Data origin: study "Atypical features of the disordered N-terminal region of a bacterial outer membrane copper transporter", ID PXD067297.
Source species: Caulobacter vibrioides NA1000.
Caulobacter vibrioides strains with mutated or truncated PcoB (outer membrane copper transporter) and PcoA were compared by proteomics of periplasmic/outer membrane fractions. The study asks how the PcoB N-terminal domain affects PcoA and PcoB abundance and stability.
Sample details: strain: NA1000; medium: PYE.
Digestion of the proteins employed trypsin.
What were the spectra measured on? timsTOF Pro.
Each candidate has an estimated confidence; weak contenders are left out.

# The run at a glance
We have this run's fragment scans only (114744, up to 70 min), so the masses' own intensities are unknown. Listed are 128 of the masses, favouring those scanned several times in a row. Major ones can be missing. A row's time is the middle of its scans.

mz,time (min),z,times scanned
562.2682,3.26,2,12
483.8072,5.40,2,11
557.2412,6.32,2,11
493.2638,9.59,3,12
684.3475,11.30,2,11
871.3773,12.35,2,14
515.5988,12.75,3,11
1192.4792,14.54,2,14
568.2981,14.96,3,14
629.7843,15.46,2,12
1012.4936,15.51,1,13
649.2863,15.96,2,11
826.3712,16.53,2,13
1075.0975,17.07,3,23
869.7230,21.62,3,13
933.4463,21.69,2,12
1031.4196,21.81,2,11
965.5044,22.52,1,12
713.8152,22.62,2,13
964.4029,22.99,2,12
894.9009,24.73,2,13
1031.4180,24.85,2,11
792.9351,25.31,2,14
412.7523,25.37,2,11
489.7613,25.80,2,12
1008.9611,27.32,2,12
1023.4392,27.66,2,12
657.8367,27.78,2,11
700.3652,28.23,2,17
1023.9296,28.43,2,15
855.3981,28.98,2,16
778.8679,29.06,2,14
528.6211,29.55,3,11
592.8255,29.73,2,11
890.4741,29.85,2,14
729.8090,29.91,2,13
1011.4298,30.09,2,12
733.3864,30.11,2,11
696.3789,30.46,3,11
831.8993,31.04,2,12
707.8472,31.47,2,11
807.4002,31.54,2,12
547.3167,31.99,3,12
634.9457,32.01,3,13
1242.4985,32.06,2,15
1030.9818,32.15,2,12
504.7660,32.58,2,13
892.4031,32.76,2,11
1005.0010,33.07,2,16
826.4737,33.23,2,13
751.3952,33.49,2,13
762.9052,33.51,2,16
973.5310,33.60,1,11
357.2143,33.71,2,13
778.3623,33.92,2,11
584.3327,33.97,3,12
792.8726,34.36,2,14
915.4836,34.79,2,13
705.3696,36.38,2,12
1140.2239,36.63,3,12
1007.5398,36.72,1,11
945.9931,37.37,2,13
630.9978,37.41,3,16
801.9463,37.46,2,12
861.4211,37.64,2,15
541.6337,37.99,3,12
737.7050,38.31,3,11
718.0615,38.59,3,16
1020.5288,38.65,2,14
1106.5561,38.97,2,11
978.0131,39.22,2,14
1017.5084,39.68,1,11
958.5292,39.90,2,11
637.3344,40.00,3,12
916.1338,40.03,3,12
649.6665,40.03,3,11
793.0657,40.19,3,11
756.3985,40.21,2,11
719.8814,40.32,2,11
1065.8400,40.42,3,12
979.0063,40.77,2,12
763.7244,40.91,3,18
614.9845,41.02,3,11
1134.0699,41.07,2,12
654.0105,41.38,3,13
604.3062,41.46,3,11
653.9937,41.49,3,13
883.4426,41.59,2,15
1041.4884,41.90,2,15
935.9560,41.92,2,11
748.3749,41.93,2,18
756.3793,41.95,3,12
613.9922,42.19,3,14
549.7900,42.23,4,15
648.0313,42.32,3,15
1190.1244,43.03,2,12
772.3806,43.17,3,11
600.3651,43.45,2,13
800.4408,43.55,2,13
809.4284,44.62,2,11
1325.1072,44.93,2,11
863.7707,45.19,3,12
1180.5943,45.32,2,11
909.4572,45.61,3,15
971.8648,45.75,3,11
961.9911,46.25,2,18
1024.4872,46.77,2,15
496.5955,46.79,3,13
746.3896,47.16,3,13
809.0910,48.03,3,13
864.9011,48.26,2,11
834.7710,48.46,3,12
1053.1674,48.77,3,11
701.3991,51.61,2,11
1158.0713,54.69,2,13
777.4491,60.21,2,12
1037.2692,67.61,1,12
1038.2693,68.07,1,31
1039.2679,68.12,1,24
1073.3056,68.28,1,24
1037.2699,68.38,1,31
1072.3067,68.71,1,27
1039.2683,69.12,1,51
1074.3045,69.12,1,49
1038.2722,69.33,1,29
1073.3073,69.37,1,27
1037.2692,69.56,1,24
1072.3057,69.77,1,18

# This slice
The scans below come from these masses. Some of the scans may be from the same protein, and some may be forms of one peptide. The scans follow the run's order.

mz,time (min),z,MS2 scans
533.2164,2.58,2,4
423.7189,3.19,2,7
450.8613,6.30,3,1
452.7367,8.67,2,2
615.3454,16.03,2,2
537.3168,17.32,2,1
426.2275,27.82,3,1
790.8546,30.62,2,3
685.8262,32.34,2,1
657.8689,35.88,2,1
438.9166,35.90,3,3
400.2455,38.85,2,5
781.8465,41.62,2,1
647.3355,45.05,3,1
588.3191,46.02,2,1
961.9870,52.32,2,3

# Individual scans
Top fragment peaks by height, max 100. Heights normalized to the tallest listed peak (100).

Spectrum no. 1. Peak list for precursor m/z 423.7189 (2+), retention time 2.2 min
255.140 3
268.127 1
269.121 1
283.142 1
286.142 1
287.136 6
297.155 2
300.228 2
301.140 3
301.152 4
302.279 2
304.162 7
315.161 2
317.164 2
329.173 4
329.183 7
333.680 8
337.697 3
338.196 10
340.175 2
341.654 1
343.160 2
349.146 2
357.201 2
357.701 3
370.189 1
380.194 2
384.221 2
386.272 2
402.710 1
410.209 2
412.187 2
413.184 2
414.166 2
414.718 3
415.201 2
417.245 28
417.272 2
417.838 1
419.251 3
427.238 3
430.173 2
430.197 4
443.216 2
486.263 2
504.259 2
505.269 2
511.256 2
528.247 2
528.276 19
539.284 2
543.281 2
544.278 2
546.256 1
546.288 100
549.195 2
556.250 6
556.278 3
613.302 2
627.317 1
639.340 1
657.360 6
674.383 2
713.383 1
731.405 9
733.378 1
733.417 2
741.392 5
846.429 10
Suggested sequence: DGKEIER [99%]
Protein: Large ribosomal subunit assembly factor BipA (bipA, A0A0H3C6J8)
What each peak is:
- b_3-H2O, 283.142
- y_2-NH3, 287.136
- b_3, 301.152
- y_2, 304.162
- y_5-NH3(2+), 329.183
- y_5(2+), 337.697
- y_6-H2O(2+), 357.201
- b_4-H2O, 412.187
- prec-H2O(2+), 414.718
- y_3, 417.245
- b_4, 430.197
- y_4-H2O, 528.276
- b_5, 543.281
- y_4, 546.288
- y_5-NH3, 657.360
- y_5, 674.383
- y_6, 731.405
- prec, 846.429

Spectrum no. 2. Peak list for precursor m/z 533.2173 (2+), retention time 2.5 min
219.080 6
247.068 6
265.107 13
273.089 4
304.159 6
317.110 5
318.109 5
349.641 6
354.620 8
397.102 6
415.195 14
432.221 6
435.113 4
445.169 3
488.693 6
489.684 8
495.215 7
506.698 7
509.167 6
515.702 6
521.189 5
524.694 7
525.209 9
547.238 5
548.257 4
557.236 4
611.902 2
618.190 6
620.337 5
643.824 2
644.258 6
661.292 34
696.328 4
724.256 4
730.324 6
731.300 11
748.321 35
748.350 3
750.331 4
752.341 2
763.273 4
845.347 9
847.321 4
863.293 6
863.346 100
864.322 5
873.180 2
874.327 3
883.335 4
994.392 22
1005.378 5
Suggested sequence: AMDSNDQER [99%]
Protein: Large ribosomal subunit assembly factor BipA (bipA, A0A0H3C6J8)
What each peak is:
- y_2, 304.159
- internal DSN, 317.110
- b_3, 318.109
- y_3-NH3, 415.195
- y_3, 432.221
- internal SNDQ, 445.169
- y_8-H2O(2+), 488.693
- prec-NH3(2+), 524.694
- y_4, 547.238
- y_5-NH3, 644.258
- y_5, 661.292
- y_6-H2O, 730.324
- y_6-NH3, 731.300
- y_6, 748.321
- y_7-H2O, 845.347
- y_7, 863.346
- y_8, 994.392

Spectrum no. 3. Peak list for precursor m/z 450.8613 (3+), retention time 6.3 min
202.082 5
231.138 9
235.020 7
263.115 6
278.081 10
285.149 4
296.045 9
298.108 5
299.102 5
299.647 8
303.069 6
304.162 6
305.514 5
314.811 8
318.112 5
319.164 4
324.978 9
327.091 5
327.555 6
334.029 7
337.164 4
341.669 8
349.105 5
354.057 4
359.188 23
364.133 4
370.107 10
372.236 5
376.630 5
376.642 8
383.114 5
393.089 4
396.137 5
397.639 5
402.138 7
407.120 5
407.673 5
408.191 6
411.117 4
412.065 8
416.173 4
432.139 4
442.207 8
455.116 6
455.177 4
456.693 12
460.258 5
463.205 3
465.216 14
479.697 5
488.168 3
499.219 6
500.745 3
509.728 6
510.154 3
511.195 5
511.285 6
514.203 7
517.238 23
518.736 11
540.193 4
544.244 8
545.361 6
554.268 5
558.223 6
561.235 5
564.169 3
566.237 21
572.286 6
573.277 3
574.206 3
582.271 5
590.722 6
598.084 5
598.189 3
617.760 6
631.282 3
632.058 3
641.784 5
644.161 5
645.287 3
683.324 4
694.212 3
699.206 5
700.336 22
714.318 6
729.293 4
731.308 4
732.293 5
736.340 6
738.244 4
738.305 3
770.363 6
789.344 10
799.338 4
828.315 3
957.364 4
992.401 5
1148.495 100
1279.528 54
Compared with scan 2, the neutral mass is about 285.14 Da heavier. The peaks in common include scan 2's b_3 and y_2. Shifted by that mass: scan 2's y_7 to 1148.495 (y_9 here), y_8 to 1279.528 (y_10 here).
Suggested sequence: AMDSNDQERER [99%]
Protein: Large ribosomal subunit assembly factor BipA (bipA, A0A0H3C6J8)
What each peak is:
- y_2, 304.162
- b_3, 318.112
- y_5(2+), 359.188
- y_6-NH3(2+), 408.191
- internal DSND, 432.139
- y_3, 460.258
- y_8(2+), 517.238
- y_9-NH3(2+), 566.237
- y_4-NH3, 572.286
- y_5-NH3, 700.336
- y_9, 1148.495
- y_10, 1279.528

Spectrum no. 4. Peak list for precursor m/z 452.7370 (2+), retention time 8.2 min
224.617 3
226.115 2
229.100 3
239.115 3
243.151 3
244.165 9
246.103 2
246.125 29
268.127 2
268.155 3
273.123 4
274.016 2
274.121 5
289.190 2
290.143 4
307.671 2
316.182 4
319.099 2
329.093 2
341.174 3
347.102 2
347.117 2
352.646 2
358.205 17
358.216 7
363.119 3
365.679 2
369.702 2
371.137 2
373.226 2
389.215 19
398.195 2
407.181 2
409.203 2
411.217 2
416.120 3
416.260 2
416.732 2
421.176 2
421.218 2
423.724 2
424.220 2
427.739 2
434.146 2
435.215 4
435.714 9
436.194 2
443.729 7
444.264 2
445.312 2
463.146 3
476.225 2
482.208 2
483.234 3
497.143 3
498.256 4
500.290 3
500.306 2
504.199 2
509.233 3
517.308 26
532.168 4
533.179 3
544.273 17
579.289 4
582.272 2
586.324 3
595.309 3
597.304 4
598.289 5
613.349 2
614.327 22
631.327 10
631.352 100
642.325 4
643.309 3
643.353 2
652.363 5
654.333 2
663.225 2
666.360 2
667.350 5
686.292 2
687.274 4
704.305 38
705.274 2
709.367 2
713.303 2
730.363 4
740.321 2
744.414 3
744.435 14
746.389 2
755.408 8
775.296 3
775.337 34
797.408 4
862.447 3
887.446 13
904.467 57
Suggested sequence: C[Carbamidomethyl]INKVDR [99%]
Protein: Large ribosomal subunit assembly factor BipA (bipA, A0A0H3C6J8)
What each peak is:
- a_2, 246.125
- y_2-NH3, 273.123
- b_2, 274.121
- y_2, 290.143
- y_5-NH3(2+), 307.671
- y_5(2+), 316.182
- b_6(2+), 365.679
- b_3-NH3, 371.137
- y_3, 389.215
- prec-H2O(2+), 443.729
- b_4-H2O, 498.256
- y_4-NH3, 500.290
- y_4, 517.308
- y_5-H2O, 613.349
- y_5-NH3, 614.327
- y_5, 631.352
- b_6, 730.363
- y_6, 744.435
- prec, 904.467

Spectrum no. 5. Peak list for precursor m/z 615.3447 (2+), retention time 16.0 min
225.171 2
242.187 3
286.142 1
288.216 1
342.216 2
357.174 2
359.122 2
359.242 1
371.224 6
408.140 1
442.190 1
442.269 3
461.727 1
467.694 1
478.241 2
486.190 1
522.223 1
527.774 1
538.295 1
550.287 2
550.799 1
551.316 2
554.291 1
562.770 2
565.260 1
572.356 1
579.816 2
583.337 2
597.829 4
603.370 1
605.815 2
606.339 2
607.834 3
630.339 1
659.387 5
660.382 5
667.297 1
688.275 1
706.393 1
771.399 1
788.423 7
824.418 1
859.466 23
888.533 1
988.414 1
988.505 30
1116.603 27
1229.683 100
Suggested sequence: LKEAESNVAIR [99%]
Protein: Large ribosomal subunit assembly factor BipA (bipA, A0A0H3C6J8)
What each peak is:
- b_2, 242.187
- y_3-NH3, 342.216
- y_3, 359.242
- b_3, 371.224
- b_4, 442.269
- y_10-NH3(2+), 550.287
- b_5-NH3, 554.291
- y_5, 572.356
- prec-H2O(2+), 606.339
- y_6, 659.387
- y_7-NH3, 771.399
- y_7, 788.423
- y_8, 859.466
- y_9, 988.505
- y_10, 1116.603
- prec, 1229.683

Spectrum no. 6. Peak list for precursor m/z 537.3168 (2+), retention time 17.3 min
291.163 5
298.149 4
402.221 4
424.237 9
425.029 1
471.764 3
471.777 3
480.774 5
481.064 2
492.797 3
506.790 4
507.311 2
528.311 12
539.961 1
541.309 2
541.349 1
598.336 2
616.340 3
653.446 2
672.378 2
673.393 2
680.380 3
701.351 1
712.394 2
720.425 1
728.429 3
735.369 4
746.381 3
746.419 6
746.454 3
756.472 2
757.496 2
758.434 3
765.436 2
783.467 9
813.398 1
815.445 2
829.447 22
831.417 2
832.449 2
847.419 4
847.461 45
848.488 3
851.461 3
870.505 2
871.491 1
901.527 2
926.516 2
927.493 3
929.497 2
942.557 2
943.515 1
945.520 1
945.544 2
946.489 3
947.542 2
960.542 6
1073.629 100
Suggested sequence: LLTGRIESGK [99%]
Protein: Large ribosomal subunit assembly factor BipA (bipA, A0A0H3C6J8)
What each peak is:
- y_3, 291.163
- y_8(2+), 424.237
- y_9-H2O(2+), 471.777
- y_9(2+), 480.774
- prec-H2O(2+), 528.311
- b_5, 541.349
- y_6-NH3, 672.378
- y_7, 746.419
- b_7, 783.467
- y_8-H2O, 829.447
- y_8, 847.461
- b_8, 870.505
- y_9-NH3, 943.515
- y_9, 960.542
- prec, 1073.629

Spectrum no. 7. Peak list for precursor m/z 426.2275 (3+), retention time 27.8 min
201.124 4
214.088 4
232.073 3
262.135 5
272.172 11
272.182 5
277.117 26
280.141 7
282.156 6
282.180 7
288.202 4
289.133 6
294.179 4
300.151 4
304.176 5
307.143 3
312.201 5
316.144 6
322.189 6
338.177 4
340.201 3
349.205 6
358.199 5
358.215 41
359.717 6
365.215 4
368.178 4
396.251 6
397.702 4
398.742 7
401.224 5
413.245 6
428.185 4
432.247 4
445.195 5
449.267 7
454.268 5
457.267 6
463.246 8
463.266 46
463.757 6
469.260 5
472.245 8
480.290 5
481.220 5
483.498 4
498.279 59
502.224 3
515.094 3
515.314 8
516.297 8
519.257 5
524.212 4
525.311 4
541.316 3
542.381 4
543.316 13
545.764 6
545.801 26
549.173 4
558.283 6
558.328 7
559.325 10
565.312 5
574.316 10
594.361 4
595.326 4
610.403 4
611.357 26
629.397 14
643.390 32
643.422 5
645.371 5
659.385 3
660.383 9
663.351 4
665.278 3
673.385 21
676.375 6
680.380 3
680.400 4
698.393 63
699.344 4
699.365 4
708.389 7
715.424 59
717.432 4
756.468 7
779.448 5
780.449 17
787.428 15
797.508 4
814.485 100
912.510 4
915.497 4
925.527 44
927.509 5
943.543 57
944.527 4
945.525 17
Suggested sequence: EGFEVSISRPR [99%]
Protein: Large ribosomal subunit assembly factor BipA (bipA, A0A0H3C6J8)
What each peak is:
- internal SI, 201.124
- y_2, 272.172
- internal FE, 277.117
- y_6-H2O(2+), 349.205
- y_6(2+), 358.215
- y_7-H2O(2+), 398.742
- y_8-H2O(2+), 463.266
- y_8-NH3(2+), 463.757
- y_4-NH3, 498.279
- y_4, 515.314
- y_9(2+), 545.801
- y_10-H2O(2+), 565.312
- y_10(2+), 574.316
- y_5-NH3, 611.357
- y_6-NH3, 698.393
- y_6, 715.424
- y_7, 814.485
- y_8-H2O, 925.527
- y_8, 943.543

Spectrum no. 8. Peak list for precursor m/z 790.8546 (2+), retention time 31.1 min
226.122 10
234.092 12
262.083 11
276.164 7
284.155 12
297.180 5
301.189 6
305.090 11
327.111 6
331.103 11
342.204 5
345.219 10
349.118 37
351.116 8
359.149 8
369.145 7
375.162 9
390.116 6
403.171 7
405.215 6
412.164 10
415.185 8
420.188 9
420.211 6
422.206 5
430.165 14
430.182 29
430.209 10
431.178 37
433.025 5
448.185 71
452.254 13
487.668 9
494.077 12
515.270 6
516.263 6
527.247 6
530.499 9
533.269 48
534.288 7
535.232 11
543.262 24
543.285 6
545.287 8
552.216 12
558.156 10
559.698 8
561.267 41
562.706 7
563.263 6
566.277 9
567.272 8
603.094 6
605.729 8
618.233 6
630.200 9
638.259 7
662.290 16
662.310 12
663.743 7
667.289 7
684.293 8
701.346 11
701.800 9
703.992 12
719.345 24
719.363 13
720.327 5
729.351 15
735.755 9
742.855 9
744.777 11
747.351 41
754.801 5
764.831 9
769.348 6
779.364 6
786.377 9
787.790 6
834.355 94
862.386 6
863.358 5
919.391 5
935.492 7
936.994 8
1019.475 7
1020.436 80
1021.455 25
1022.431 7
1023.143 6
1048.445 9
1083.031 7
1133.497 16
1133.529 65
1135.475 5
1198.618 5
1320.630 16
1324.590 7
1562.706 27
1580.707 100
Suggested sequence: C[Carbamidomethyl]TSVLWN[Deamidated]GEAGETR [98%]
Protein: Large ribosomal subunit assembly factor BipA (bipA, A0A0H3C6J8)
What each peak is:
- a_2, 234.092
- b_2, 262.083
- y_2, 276.164
- b_3-H2O, 331.103
- b_3, 349.118
- y_3, 405.215
- b_4-H2O, 430.182
- b_4, 448.185
- y_5, 533.269
- b_5-H2O, 543.262
- b_5, 561.267
- y_10(2+), 567.272
- y_6, 662.310
- y_7, 719.345
- b_6-H2O, 729.351
- b_6, 747.351
- y_8, 834.355
- b_7, 862.386
- b_8, 919.391
- y_9, 1020.436
- b_9, 1048.445
- y_10, 1133.529
- prec, 1580.707

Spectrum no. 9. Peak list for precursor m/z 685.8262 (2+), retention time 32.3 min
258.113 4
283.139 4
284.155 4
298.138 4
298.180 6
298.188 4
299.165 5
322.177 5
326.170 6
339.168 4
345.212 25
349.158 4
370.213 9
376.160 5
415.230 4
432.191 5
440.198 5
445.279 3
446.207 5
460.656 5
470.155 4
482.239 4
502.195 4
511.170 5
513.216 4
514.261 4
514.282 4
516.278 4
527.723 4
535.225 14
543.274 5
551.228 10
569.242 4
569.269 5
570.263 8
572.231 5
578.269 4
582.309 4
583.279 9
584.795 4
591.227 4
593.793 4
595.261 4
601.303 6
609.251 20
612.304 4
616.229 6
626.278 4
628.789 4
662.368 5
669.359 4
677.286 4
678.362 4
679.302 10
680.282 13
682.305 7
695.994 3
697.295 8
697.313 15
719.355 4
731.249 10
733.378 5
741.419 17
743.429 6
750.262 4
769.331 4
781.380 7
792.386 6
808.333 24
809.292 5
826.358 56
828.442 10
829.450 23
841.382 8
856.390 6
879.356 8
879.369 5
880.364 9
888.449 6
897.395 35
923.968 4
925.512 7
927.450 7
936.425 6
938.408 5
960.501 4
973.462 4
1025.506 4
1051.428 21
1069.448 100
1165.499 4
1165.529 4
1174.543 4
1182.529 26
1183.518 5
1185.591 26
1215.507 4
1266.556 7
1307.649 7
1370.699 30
Suggested sequence: QPIDDGAEAGDIVA [90%]
Protein: Large ribosomal subunit assembly factor BipA (bipA, A0A0H3C6J8)
What each peak is:
- b_3-NH3, 322.177
- internal PID, 326.170
- b_6-NH3, 609.251
- b_6, 626.278
- b_7-H2O, 679.302
- b_7-NH3, 680.282
- b_7, 697.313
- b_8, 826.358
- b_9-NH3, 880.364
- b_9, 897.395
- b_11-H2O, 1051.428
- b_11, 1069.448
- b_12-NH3, 1165.499
- b_12, 1182.529

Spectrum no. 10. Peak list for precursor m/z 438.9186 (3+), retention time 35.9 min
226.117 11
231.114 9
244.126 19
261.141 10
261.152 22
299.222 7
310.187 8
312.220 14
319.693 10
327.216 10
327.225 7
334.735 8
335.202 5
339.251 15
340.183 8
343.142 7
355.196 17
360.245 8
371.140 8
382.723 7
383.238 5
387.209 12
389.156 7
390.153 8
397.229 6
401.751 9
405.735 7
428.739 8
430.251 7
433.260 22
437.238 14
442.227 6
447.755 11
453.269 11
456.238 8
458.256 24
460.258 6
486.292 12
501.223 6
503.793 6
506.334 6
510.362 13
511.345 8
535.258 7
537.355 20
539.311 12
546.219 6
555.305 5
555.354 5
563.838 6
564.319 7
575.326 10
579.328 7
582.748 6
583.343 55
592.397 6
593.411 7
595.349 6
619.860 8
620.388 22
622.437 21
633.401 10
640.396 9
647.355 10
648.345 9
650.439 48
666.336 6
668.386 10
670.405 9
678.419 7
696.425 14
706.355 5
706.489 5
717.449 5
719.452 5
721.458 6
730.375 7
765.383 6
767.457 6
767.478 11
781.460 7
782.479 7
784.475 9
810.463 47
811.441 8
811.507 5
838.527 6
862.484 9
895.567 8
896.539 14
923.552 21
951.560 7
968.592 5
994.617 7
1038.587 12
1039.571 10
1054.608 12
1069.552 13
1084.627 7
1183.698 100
Suggested sequence: MGLRPILC[Carbamidomethyl]INK [98%]
Protein: Large ribosomal subunit assembly factor BipA (bipA, A0A0H3C6J8)
What each peak is:
- y_2-NH3, 244.126
- y_2, 261.152
- b_7-NH3(2+), 382.723
- b_4, 458.256
- b_5, 555.305
- y_9(2+), 563.838
- a_6, 640.396
- y_5, 647.355
- b_6, 668.386
- b_7, 781.460
- b_9, 1054.608
- y_10, 1183.698

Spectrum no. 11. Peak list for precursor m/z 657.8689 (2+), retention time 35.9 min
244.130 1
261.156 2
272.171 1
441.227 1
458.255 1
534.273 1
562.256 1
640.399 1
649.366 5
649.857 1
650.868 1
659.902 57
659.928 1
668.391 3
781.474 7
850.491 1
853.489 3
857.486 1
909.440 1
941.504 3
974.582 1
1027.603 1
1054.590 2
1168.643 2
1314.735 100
Same neutral mass as scan 10, in a different charge state and at about the same time. Shared peaks include scan 10's b_4, b_6, b_7, b_9 and y_2.
Suggested sequence: MGLRPILC[Carbamidomethyl]INK [90%]
Protein: Large ribosomal subunit assembly factor BipA (bipA, A0A0H3C6J8)
What each peak is:
- y_2-NH3, 244.130
- y_2, 261.156
- b_4-NH3, 441.227
- b_4, 458.255
- y_4, 534.273
- a_6, 640.399
- prec-NH3(2+), 649.366
- b_6, 668.391
- b_7, 781.474
- y_7, 857.486
- b_8, 941.504
- b_9, 1054.590
- b_10, 1168.643
- prec, 1314.735

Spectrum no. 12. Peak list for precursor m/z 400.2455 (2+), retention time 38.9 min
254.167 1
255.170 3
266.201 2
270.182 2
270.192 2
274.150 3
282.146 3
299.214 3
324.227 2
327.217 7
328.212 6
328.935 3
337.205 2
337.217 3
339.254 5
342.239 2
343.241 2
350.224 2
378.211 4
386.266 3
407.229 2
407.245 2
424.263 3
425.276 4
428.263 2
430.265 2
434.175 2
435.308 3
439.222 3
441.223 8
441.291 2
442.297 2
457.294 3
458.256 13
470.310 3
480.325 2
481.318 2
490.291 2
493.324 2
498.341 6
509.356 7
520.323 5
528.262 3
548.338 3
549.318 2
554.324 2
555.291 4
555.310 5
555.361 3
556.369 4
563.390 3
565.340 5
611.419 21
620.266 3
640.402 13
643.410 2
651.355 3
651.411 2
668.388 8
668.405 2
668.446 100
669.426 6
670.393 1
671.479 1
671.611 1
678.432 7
Compared with scan 11, the neutral mass is about 515.25 Da lighter. Shared peaks include scan 11's b_4 and b_6. Moved by the same mass: scan 11's y_7 to 342.239 (y_3 here).
Suggested sequence: MGLRPIL [99%]
Protein: Large ribosomal subunit assembly factor BipA (bipA, A0A0H3C6J8)
What each peak is:
- internal LR, 270.192
- y_3-H2O, 324.227
- internal GLR, 327.217
- y_3, 342.239
- b_4-NH3, 441.223
- b_4, 458.256
- y_4-NH3, 481.318
- y_4, 498.341
- b_5, 555.310
- y_5, 611.419
- a_6, 640.402
- b_6, 668.388
- y_6, 668.446

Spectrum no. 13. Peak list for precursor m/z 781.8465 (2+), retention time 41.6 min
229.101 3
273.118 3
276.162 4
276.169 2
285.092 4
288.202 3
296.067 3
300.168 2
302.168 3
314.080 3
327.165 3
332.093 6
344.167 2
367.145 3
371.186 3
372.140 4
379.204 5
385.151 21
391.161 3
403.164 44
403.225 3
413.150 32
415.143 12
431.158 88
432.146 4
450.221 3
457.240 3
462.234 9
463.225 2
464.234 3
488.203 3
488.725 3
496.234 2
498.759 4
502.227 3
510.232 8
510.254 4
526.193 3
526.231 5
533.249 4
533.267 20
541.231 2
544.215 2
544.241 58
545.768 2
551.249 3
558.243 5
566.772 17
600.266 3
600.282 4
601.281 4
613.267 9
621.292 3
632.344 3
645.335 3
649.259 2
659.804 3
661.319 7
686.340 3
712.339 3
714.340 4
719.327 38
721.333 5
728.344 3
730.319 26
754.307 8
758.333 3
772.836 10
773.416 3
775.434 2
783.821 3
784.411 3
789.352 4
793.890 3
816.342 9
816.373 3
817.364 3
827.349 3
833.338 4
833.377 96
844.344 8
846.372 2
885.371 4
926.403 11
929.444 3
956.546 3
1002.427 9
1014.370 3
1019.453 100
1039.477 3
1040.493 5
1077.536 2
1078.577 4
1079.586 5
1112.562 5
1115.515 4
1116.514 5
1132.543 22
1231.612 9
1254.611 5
Suggested sequence: C[Pyro-carbamidomethyl]TSVLWNGEAGETR [70%]
Protein: Large ribosomal subunit assembly factor BipA (bipA, A0A0H3C6J8), if the peptide is right
What each peak is:
- y_2, 276.169
- b_3-H2O, 314.080
- b_3, 332.093
- a_4, 403.164
- b_4-H2O, 413.150
- b_4, 431.158
- y_4, 462.234
- y_9(2+), 510.232
- b_5-H2O, 526.231
- y_5, 533.267
- b_5, 544.241
- y_10(2+), 566.772
- y_7, 719.327
- b_6, 730.319
- prec-H2O(2+), 772.836
- y_8-NH3, 816.342
- b_7-NH3, 827.349
- y_8, 833.377
- y_9-NH3, 1002.427
- y_9, 1019.453
- y_10-NH3, 1115.515
- y_10-NH3 13C, 1116.514
- y_10, 1132.543
- y_11, 1231.612

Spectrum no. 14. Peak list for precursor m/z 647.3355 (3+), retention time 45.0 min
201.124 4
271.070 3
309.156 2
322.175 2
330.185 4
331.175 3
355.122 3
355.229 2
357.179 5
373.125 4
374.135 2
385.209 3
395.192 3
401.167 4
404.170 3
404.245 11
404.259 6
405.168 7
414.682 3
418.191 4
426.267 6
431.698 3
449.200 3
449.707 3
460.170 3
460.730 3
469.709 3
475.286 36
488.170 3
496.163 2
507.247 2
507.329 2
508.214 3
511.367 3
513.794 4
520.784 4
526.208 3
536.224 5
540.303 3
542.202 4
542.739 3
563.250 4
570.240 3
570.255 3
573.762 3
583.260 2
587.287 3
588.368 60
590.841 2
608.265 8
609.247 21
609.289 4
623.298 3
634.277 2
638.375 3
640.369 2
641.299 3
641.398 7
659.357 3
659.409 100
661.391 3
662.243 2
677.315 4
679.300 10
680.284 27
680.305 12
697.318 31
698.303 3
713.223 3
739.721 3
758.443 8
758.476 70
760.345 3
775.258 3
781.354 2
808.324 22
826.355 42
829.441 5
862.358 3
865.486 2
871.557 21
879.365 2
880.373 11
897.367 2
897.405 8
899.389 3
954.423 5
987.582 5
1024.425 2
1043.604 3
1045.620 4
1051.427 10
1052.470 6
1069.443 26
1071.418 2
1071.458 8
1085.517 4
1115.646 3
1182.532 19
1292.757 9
Relative to scan 9, the neutral mass is about 569.35 Da heavier. Shared peaks include that scan's b_7, b_8, b_9, b_11 and b_12.
Suggested sequence: QPIDDGAEAGDIVAIAGLSK [99%]
Protein: Large ribosomal subunit assembly factor BipA (bipA, A0A0H3C6J8)
What each peak is:
- internal LS, 201.124
- b_3-NH3, 322.175
- internal AGDI, 357.179
- internal GDIV, 385.209
- internal IDDG, 401.167
- y_4, 404.245
- y_5, 475.286
- y_11-NH3(2+), 513.794
- y_6, 588.368
- b_6-H2O, 608.265
- b_6-NH3, 609.247
- y_7-H2O, 641.398
- y_7, 659.409
- b_7-H2O, 679.300
- b_7-NH3, 680.284
- b_7, 697.318
- y_8, 758.476
- b_8, 826.355
- y_9, 871.557
- b_9-NH3, 880.373
- b_9, 897.405
- b_10, 954.423
- y_11, 1043.604
- b_11-H2O, 1051.427
- b_11, 1069.443
- b_12, 1182.532

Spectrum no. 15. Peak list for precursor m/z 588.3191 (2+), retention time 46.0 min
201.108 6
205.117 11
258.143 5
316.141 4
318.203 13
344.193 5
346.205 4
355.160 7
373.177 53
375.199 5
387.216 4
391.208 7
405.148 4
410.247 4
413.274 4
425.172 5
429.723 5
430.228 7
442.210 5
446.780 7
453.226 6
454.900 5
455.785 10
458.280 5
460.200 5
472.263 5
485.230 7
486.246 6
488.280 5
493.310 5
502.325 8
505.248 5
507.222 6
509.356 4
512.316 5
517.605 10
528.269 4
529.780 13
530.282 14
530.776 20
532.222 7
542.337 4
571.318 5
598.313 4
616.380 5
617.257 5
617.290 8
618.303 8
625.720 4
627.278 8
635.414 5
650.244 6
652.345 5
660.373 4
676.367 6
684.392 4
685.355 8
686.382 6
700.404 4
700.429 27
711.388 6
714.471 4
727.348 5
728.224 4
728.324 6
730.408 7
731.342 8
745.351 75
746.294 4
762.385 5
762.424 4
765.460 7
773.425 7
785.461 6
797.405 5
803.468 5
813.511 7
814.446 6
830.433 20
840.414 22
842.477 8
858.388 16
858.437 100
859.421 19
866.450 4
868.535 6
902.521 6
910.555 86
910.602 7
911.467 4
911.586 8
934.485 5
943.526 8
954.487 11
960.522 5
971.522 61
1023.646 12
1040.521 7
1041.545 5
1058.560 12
Suggested sequence: KDEPFQILSV [99%]
Protein: Large ribosomal subunit assembly factor BipA (bipA, A0A0H3C6J8)
What each peak is:
- y_2, 205.117
- y_3, 318.203
- b_3-H2O, 355.160
- b_3, 373.177
- y_4-H2O, 413.274
- b_7(2+), 429.723
- b_9(2+), 529.780
- b_9(2+) 13C, 530.282
- b_5, 617.290
- b_6-H2O, 727.348
- b_6-NH3, 728.324
- b_6, 745.351
- y_7-H2O, 785.461
- y_7, 803.468
- b_7, 858.437
- a_8, 943.526
- b_8-NH3, 954.487
- b_8, 971.522
- b_9, 1058.560

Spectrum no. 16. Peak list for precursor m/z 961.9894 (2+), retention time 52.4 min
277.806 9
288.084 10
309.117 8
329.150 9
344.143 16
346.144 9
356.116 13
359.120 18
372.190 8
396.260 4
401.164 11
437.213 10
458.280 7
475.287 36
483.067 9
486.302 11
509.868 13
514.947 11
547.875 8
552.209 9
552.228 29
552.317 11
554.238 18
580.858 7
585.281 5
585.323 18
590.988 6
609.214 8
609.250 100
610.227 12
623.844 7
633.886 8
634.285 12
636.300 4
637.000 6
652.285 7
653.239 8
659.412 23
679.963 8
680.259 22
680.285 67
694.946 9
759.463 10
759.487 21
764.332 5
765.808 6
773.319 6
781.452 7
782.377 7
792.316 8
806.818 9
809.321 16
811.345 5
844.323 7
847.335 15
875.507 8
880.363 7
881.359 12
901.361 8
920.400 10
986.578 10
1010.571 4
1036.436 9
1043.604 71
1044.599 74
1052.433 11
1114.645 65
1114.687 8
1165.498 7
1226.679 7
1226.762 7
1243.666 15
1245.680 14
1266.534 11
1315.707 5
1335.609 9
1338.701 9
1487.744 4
Compared with scan 14, this peptide measures about 17.02 Da lighter. The peaks in common include scan 14's y_5, y_7 and y_11. Moved by the same mass: scan 14's b_7 to 680.285, b_8 to 809.321, b_11 to 1052.433, b_12 to 1165.498.
Suggested sequence: [Gln->pyro-Glu]-QPIDDGAEAGDIVAIAGLSK [99%]
Protein: Large ribosomal subunit assembly factor BipA (bipA, A0A0H3C6J8)
What each peak is:
- internal DDG, 288.084
- internal IDD, 344.143
- internal DDGA, 359.120
- internal IDDG, 401.164
- y_5, 475.287
- b_5, 552.228
- b_6, 609.250
- y_7, 659.412
- b_7, 680.285
- b_8-NH3, 792.316
- b_8, 809.321
- b_9, 880.363
- y_10, 986.578
- y_11, 1043.604
- y_11 13C, 1044.599
- b_11, 1052.433
- y_12, 1114.645
- b_12, 1165.498
- y_13-NH3, 1226.679
- y_13, 1243.666
- b_14, 1335.609

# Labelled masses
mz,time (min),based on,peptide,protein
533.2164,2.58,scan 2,AMDSNDQER,bipA
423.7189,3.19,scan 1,DGKEIER,bipA
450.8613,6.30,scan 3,AMDSNDQERER,bipA
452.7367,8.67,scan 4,C[Carbamidomethyl]INKVDR,bipA
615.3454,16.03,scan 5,LKEAESNVAIR,bipA
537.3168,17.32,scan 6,LLTGRIESGK,bipA
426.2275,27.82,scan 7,EGFEVSISRPR,bipA
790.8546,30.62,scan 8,C[Carbamidomethyl]TSVLWN[Deamidated]GEAGETR,bipA
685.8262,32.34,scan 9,QPIDDGAEAGDIVA,bipA
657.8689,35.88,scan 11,MGLRPILC[Carbamidomethyl]INK,bipA
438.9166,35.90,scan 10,MGLRPILC[Carbamidomethyl]INK,bipA
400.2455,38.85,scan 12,MGLRPIL,bipA
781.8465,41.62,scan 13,C[Pyro-carbamidomethyl]TSVLWNGEAGETR (uncertain),"bipA, if the peptide is right"
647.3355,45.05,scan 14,QPIDDGAEAGDIVAIAGLSK,bipA
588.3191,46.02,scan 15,KDEPFQILSV,bipA
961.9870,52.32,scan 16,[Gln->pyro-Glu]-QPIDDGAEAGDIVAIAGLSK,bipA

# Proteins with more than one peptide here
- Scans 1, 2, 3, 4, 5, 6, 7, 8, 9, 10, 11, 12, 14, 15 and 16: 13 peptides of Large ribosomal subunit assembly factor BipA (bipA, A0A0H3C6J8). These scans cover residues 40-50, 58-71, 121-134, 205-214, 225-234, 247-253, 268-287, 342-352 and 382-392 of its 610 residues. Scan 13 may belong here too.